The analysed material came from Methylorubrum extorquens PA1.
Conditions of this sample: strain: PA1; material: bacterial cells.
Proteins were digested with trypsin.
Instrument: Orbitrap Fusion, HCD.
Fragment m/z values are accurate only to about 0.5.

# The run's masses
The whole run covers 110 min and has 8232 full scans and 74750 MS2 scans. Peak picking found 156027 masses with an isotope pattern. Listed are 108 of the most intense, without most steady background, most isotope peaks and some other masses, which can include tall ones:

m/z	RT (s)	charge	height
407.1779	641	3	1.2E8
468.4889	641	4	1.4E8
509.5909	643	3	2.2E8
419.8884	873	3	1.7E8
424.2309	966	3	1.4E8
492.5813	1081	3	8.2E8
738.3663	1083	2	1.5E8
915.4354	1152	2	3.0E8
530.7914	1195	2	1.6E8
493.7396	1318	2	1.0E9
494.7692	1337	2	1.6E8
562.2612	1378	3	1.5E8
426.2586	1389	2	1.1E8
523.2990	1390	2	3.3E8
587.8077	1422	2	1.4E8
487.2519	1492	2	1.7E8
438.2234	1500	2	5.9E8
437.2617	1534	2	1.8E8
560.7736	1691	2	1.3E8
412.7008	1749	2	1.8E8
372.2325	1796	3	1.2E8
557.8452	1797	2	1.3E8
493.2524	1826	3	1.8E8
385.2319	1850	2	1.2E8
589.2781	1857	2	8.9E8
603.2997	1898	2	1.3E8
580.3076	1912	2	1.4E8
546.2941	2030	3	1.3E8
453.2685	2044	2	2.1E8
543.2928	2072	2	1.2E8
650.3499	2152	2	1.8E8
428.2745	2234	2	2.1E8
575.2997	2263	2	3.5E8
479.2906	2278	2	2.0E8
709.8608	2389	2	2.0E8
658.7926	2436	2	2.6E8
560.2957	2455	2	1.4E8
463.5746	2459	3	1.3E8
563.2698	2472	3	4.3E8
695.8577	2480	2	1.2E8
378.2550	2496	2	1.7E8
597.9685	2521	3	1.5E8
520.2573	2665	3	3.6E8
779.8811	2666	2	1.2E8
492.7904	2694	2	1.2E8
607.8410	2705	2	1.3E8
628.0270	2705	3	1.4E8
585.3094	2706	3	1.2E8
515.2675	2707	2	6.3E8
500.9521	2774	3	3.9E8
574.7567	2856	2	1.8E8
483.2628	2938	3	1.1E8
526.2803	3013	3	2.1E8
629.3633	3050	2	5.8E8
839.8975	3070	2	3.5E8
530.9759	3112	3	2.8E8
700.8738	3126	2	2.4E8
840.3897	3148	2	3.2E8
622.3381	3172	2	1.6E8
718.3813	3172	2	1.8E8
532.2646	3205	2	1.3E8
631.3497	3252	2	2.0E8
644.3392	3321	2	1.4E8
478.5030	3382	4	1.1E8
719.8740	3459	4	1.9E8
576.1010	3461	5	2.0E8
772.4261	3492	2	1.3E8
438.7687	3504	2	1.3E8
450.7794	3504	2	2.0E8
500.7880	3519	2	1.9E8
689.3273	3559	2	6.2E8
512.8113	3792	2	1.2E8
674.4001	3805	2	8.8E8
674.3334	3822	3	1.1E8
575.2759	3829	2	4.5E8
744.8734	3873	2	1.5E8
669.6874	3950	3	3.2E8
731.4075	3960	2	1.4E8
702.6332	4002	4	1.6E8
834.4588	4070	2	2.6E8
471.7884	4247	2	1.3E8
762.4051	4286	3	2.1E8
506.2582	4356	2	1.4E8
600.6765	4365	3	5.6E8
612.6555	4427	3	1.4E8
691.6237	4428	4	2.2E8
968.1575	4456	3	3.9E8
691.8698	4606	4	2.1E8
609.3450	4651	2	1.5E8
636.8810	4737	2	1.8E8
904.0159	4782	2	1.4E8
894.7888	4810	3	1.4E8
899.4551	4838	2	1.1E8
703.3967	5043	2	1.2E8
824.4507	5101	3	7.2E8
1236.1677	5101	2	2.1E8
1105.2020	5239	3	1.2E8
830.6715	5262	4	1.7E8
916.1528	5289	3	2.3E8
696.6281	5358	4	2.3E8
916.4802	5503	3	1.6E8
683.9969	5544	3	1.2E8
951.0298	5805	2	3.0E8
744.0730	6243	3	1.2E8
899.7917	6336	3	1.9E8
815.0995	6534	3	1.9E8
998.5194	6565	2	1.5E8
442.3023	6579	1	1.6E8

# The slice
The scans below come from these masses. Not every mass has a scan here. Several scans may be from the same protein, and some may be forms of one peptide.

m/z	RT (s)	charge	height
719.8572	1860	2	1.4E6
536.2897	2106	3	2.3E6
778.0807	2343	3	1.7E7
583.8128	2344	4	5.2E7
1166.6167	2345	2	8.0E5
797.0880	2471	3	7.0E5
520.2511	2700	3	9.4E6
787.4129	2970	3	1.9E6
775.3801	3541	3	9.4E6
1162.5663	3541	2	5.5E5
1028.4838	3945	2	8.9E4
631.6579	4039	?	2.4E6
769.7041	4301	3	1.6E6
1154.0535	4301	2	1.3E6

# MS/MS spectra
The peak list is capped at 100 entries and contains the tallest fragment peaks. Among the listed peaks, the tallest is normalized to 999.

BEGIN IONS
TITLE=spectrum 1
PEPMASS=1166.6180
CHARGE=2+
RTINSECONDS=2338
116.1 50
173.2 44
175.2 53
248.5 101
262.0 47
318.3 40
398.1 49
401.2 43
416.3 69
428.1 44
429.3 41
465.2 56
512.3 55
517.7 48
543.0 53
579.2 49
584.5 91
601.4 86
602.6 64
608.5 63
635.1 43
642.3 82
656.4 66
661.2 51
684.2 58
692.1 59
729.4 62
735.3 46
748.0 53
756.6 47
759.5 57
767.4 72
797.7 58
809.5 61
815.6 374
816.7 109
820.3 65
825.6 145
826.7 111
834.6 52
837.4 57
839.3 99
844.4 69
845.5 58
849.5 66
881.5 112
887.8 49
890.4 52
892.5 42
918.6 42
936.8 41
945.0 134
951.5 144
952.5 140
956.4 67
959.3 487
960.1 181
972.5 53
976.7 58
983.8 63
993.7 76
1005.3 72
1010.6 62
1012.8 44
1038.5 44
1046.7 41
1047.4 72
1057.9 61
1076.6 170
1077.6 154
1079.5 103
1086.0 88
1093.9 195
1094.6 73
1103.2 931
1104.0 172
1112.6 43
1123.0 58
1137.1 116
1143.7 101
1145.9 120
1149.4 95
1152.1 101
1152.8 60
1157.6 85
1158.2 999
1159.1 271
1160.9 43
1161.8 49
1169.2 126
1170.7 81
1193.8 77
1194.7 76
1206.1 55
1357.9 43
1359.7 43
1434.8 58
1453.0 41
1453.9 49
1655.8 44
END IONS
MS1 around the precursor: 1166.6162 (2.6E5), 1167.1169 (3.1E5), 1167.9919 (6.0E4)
Fragment assignments: y2 (248.5); y4 (416.3); y6 (642.3); y9 (881.5); y10 (1010.6); b6 (584.5); b10 (951.5); b12 (1193.8); b19++ (959.3); b22++ (1093.9); b11-H2O (1046.7); b14-NH3 (1434.8); a2 (173.2); a9 (767.4); precursor-H2O++ (1157.6)
Assignment: SIGLGRPGGRIEEEAPAPEPATK - 98%
From: MucR family transcriptional regulator (BK022_02285, A0A1S1PA01, Methylorubrum extorquens)

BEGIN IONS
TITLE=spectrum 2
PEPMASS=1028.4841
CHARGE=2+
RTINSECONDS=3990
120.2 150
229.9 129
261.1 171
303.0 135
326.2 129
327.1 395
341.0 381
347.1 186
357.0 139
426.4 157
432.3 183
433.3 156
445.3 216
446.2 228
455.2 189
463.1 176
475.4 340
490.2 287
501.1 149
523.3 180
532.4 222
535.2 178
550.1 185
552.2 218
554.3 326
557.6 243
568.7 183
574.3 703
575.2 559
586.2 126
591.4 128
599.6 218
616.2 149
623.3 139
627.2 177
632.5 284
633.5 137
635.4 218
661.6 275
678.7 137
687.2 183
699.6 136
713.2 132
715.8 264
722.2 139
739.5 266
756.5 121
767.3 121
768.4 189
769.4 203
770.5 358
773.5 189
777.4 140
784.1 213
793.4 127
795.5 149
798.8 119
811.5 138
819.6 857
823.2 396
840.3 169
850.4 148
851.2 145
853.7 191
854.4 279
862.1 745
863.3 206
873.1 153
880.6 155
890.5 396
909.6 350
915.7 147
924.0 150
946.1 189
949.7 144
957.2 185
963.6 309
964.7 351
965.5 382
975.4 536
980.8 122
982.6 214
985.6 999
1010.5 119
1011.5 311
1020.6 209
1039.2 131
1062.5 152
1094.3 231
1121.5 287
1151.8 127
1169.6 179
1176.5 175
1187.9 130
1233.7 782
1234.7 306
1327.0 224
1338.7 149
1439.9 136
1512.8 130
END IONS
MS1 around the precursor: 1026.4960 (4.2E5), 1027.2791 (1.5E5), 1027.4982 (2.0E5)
Fragment assignments: y4 (445.3); y7 (819.6); y8 (890.5); y11 (1233.7); y13++ (756.5); y15++ (862.1); b7 (823.2); y5-NH3 (591.4); a6 (632.5); a7 (795.5); y11 M+1 (1234.7)
Assignment: YGLPNDYPM(ox)VAPNYAAQR - 99%
From: MucR family transcriptional regulator (BK022_02285, A0A1S1PA01, Methylorubrum extorquens)

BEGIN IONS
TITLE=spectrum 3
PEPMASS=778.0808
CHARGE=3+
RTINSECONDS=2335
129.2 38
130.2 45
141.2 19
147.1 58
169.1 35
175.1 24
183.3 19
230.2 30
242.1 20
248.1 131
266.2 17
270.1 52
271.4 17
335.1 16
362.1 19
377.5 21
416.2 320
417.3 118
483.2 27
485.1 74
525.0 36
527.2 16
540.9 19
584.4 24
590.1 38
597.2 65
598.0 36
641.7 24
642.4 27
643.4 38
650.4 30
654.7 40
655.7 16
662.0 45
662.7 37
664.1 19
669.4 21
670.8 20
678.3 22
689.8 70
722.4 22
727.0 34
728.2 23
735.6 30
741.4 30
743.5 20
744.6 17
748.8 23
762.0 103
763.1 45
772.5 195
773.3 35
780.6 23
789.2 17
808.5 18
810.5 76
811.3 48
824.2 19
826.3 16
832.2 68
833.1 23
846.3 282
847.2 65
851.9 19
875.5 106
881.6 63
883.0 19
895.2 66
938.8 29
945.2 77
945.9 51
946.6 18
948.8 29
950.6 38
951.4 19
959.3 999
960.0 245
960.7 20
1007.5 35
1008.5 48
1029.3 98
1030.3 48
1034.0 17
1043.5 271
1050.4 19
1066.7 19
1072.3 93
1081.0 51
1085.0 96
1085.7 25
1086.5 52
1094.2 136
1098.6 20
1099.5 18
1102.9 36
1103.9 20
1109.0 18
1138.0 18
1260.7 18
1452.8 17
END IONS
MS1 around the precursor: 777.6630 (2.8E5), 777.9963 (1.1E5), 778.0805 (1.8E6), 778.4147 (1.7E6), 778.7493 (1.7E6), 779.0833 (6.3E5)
Same neutral mass as scan 1, at another charge and at about the same time. Recurring here: scan 1's b6, b19++, y2, y4, y6 and y9.
Fragment assignments: y1 (147.1); y2 (248.1); y4 (416.2); y6 (642.4); y9 (881.6); b6 (584.4); b13++ (662.0); b15++ (762.0); b17++ (846.3); b19++ (959.3); b20++ (1007.5); b21++ (1043.5); y1-H2O (129.2); y20-H2O++ (1029.3); b22-H2O++ or b22-NH3++ (1085.0); precursor-H2O+++ (772.5); y4 M+1 (417.3)
Assignment: SIGLGRPGGRIEEEAPAPEPATK - 99%
From: MucR family transcriptional regulator (BK022_02285, A0A1S1PA01, Methylorubrum extorquens)

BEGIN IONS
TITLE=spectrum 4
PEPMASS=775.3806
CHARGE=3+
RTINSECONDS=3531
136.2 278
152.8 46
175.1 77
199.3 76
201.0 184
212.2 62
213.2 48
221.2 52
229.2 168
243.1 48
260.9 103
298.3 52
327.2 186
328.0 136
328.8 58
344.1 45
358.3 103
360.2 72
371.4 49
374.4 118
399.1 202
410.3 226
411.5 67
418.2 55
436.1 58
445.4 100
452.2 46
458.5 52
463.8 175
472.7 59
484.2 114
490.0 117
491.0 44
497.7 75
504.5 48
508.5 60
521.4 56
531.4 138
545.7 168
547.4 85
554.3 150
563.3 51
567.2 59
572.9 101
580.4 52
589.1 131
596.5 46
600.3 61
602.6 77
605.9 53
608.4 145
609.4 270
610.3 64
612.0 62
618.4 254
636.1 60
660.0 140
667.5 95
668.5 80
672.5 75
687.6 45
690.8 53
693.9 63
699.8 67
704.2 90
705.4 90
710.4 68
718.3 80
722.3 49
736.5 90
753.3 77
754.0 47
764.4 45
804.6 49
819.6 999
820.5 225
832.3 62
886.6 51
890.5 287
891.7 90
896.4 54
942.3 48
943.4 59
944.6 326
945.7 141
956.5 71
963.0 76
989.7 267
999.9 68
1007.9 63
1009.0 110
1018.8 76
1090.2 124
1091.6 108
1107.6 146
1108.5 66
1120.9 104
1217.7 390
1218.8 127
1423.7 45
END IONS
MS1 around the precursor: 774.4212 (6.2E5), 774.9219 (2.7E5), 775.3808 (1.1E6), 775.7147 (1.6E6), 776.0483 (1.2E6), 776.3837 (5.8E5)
Relative to scan 2, the neutral mass is about 268.17 Da heavier. Shared peaks include that scan's y4, y7 and y8.
Fragment assignments: y1 (175.1); y3 (374.4); y4 (445.4); y5 (608.4); y7 (819.6); y7++ (410.3); y8 (890.5); y9 (989.7); y11 (1217.7); y11++ (609.4); b5 (618.4); b6++ (358.3); b8 (944.6); b9 (1107.6); b9++ (554.3); y6-NH3 (705.4); imm Y (136.2); y7 M+1 (820.5); y8 M+1 (891.7); b8 M+1 (945.7); b9 M+1 (1108.5); y11 M+1 (1218.8)
Assignment: QRYGLPNDYPMVAPNYAAQR - 99%
From: MucR family transcriptional regulator (BK022_02285, A0A1S1PA01, Methylorubrum extorquens)

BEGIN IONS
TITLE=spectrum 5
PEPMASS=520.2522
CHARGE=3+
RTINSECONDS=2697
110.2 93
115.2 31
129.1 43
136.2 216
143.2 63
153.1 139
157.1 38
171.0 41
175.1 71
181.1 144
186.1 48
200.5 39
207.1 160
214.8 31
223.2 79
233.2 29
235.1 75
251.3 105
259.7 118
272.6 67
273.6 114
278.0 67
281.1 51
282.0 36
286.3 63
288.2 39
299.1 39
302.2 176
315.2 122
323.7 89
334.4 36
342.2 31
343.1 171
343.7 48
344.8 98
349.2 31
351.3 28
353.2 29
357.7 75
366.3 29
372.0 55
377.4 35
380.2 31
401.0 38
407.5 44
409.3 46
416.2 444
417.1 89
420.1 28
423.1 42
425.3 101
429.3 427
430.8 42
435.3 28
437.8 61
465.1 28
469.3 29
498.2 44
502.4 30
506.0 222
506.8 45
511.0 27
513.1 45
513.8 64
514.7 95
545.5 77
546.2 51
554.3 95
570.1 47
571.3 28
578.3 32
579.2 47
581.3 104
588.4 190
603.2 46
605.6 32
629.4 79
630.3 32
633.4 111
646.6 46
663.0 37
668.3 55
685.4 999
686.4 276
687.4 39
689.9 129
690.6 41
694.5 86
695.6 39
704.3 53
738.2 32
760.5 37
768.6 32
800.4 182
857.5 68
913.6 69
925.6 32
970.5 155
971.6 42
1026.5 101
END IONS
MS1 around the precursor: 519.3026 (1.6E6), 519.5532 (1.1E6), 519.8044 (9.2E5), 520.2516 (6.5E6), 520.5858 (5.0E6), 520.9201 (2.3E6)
Fragment assignments: y1 (175.1); y3 (425.3); y4 (588.4); y5 (685.4); y5++ (343.1); y6 (800.4); y8 (970.5); y9++ (554.3); y11++ (633.4); y12++ (689.9); b1 (181.1); b3 (351.3); b6++ (323.7); b8++ (437.8); y1-H2O (157.1); a1 (153.1); b6-H2O++ or b6-NH3++ (315.2); precursor-H2O+++ (514.7); imm H (110.2); imm Y (136.2); y5 M+1 (686.4)
Assignment: (carb)-HLGTHGLDPYSYR - 85%
From: MucR family transcriptional regulator (BK022_02285, A0A1S1PA01, Methylorubrum extorquens)

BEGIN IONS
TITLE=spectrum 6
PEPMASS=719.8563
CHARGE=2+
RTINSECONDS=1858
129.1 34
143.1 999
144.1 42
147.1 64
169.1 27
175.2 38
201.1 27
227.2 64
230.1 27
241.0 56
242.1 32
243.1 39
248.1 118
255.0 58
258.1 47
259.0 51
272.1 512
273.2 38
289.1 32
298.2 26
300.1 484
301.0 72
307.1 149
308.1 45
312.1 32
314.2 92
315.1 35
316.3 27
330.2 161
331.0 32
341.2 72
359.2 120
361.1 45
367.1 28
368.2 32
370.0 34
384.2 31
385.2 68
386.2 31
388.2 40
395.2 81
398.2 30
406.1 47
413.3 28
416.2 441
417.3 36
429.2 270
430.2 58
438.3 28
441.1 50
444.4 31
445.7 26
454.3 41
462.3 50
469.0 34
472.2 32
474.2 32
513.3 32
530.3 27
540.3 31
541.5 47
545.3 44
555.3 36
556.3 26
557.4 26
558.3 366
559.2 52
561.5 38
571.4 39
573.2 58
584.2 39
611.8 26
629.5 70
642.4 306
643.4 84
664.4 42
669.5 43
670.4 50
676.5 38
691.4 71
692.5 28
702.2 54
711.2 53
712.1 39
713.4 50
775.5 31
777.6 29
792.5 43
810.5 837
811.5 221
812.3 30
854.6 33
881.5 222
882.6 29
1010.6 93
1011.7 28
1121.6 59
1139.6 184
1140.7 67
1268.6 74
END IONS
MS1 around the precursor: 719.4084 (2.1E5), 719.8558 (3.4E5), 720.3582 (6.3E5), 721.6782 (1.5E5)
Compared with scan 3, this peptide measures about 893.52 Da lighter. The peaks in common include scan 3's y1, y2, y4, y6 and y9.
Fragment assignments: y1 (147.1); y2 (248.1); y4 (416.2); y5 (545.3); y6 (642.4); y7 (713.4); y8 (810.5); y9 (881.5); y10 (1010.6); y11 (1139.6); y12 (1268.6); b2 (300.1); b3 (429.2); b4 (558.3); y1-H2O (129.1); y2-H2O (230.1); y4-H2O (398.2); y11-H2O (1121.6); b4-H2O (540.3); a1 (143.1); a2 (272.1); a4 (530.3); y4 M+1 (417.3); b3 M+1 (430.2); b4 M+1 (559.2); y6 M+1 (643.4); y8 M+1 (811.5); y9 M+1 (882.6); y10 M+1 (1011.7); y11 M+1 (1140.7)
Assignment: (cam)-IEEEAPAPEPATK - 85%
From: MucR family transcriptional regulator (BK022_02285, A0A1S1PA01, Methylorubrum extorquens)

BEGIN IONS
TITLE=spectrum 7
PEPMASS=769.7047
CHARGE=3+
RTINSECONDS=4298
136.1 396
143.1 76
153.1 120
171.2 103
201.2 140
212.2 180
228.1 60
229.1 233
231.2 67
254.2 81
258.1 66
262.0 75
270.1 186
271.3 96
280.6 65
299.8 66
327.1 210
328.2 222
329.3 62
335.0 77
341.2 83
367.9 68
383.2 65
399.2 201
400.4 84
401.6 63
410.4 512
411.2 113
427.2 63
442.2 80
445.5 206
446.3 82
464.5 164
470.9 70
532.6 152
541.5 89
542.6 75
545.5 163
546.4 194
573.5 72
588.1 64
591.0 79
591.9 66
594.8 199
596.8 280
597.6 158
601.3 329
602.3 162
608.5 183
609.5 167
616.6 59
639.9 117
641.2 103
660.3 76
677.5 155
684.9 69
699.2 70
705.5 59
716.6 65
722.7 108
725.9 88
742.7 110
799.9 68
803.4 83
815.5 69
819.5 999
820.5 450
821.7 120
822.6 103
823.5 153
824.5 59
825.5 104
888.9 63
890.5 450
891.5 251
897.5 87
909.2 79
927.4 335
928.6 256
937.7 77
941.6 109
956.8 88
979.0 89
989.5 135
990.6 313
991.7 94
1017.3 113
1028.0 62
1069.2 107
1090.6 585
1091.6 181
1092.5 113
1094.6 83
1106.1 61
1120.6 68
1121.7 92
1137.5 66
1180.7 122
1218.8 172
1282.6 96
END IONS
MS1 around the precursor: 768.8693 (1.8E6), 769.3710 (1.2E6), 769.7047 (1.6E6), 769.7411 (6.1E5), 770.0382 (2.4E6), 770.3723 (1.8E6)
Against scan 4, this peptide measures about 17.03 Da lighter. Recurring here: that scan's y4, y5, y7, y7++, y8 and y9. Moved by the same mass: that scan's b5 to 601.3, b8 to 927.4, b9 to 1090.6.
Fragment assignments: y4 (445.5); y5 (608.5); y7 (819.5); y7++ (410.4); y8 (890.5); y9 (989.5); y10 (1120.6); b5 (601.3); b8 (927.4); b8++ (464.5); b9 (1090.6); y6-NH3 (705.5); imm Y (136.1); y4 M+1 (446.3); b5 M+1 (602.3); y7 M+1 (820.5); y8 M+1 (891.5); b8 M+1 (928.6); b9 M+1 (1091.6)
Assignment: (pyro)-QRYGLPNDYPMVAPNYAAQR - 99%
From: MucR family transcriptional regulator (BK022_02285, A0A1S1PA01, Methylorubrum extorquens)

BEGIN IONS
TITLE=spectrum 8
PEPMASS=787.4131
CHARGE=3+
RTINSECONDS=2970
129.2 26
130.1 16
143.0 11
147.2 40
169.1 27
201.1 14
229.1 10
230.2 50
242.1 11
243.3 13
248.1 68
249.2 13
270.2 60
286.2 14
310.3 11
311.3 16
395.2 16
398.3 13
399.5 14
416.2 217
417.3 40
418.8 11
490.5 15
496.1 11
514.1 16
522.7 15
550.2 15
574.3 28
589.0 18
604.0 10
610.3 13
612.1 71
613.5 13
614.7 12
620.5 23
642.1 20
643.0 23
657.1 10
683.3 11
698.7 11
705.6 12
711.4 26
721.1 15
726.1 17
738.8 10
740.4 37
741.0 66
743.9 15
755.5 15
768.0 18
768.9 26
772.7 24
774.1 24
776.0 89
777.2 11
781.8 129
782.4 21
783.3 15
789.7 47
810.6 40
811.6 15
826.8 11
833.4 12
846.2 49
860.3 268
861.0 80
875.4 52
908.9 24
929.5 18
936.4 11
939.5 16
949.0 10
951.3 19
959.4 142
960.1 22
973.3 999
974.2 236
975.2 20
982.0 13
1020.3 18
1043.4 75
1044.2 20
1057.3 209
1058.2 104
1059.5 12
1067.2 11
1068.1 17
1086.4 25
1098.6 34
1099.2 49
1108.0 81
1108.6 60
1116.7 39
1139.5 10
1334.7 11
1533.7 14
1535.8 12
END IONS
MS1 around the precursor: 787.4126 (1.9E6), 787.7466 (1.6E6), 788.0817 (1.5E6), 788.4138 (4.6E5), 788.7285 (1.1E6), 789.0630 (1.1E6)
Compared with scan 1, this peptide measures about 28.00 Da heavier. The peaks in common include scan 1's y2 and y4. Moved by the same mass, divided by the ion's charge: scan 1's b19++ to 973.3, b22++ to 1108.0.
Fragment assignments: y1 (147.2); y2 (248.1); y4 (416.2); y8 (810.6); b14++ (740.4); b15++ (776.0); b17++ (860.3); b19++ (973.3); b21++ (1057.3); b22++ (1108.0); y2-H2O (230.2); b22-H2O++ (1098.6); precursor-H2O+++ (781.8); y4 M+1 (417.3); y8 M+1 (811.6)
Assignment: (fo)-SIGLGRPGGRIEEEAPAPEPATK - 80%
From: MucR family transcriptional regulator (BK022_02285, A0A1S1PA01, Methylorubrum extorquens), if the peptide is right

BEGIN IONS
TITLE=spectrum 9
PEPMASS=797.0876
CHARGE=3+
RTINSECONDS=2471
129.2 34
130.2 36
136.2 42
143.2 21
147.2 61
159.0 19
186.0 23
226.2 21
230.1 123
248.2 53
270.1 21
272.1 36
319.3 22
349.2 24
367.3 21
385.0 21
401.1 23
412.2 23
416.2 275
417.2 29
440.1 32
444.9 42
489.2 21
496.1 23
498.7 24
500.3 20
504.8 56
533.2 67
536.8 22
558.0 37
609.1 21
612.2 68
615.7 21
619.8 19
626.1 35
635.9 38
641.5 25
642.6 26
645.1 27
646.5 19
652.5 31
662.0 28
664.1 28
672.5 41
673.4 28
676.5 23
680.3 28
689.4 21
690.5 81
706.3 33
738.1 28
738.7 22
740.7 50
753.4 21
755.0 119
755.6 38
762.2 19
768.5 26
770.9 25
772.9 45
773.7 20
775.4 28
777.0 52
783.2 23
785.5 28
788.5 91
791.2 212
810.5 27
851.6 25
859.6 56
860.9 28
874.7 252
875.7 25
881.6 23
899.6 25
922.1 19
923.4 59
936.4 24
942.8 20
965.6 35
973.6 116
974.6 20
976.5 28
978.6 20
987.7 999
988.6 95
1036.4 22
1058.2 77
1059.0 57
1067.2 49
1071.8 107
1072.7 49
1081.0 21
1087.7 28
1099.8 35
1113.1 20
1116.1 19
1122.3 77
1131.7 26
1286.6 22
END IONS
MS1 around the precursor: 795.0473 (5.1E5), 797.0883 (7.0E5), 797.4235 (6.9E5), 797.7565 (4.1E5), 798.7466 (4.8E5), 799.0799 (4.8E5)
Relative to scan 1, this peptide measures about 57.02 Da heavier. Recurring here: that scan's y2, y4 and y9. Moved by the same mass, divided by the ion's charge: scan 1's b6 to 641.5, b19++ to 987.7.
Fragment assignments: y1 (147.2); y2 (248.2); y3 (319.3); y4 (416.2); y8 (810.5); y9 (881.6); b6 (641.5); b13++ (690.5); b14++ (755.0); b17++ (874.7); b19++ (987.7); b21++ (1071.8); a2 or y2-H2O (230.1); y4 M+1 (417.2)
Assignment: (cam)-SIGLGRPGGRIEEEAPAPEPATK - 60%
From: MucR family transcriptional regulator (BK022_02285, A0A1S1PA01, Methylorubrum extorquens), if the peptide is right

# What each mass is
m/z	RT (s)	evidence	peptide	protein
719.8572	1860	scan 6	(cam)-IEEEAPAPEPATK	MucR family transcriptional regulator (A0A1S1PA01)
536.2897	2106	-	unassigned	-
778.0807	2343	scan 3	SIGLGRPGGRIEEEAPAPEPATK	MucR family transcriptional regulator (A0A1S1PA01)
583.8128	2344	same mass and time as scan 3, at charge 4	SIGLGRPGGRIEEEAPAPEPATK	MucR family transcriptional regulator (A0A1S1PA01)
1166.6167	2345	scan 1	SIGLGRPGGRIEEEAPAPEPATK	MucR family transcriptional regulator (A0A1S1PA01)
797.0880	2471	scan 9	(cam)-SIGLGRPGGRIEEEAPAPEPATK (uncertain)	MucR family transcriptional regulator (A0A1S1PA01), if the peptide is right
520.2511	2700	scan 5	(carb)-HLGTHGLDPYSYR	MucR family transcriptional regulator (A0A1S1PA01)
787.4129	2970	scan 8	(fo)-SIGLGRPGGRIEEEAPAPEPATK (uncertain)	MucR family transcriptional regulator (A0A1S1PA01), if the peptide is right
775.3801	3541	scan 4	QRYGLPNDYPMVAPNYAAQR	MucR family transcriptional regulator (A0A1S1PA01)
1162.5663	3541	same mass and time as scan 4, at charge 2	QRYGLPNDYPMVAPNYAAQR	MucR family transcriptional regulator (A0A1S1PA01)
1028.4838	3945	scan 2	YGLPNDYPM(ox)VAPNYAAQR	MucR family transcriptional regulator (A0A1S1PA01)
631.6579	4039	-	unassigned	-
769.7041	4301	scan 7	(pyro)-QRYGLPNDYPMVAPNYAAQR	MucR family transcriptional regulator (A0A1S1PA01)
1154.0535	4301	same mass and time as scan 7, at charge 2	(pyro)-QRYGLPNDYPMVAPNYAAQR	MucR family transcriptional regulator (A0A1S1PA01)

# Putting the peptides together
- Scans 1, 2, 3, 4, 5, 6 and 7: 5 peptides of MucR family transcriptional regulator (BK022_02285, A0A1S1PA01, Methylorubrum extorquens). These scans cover residues 94-126 and 132-154 of its 162 residues. Scans 8 and 9 may belong here too.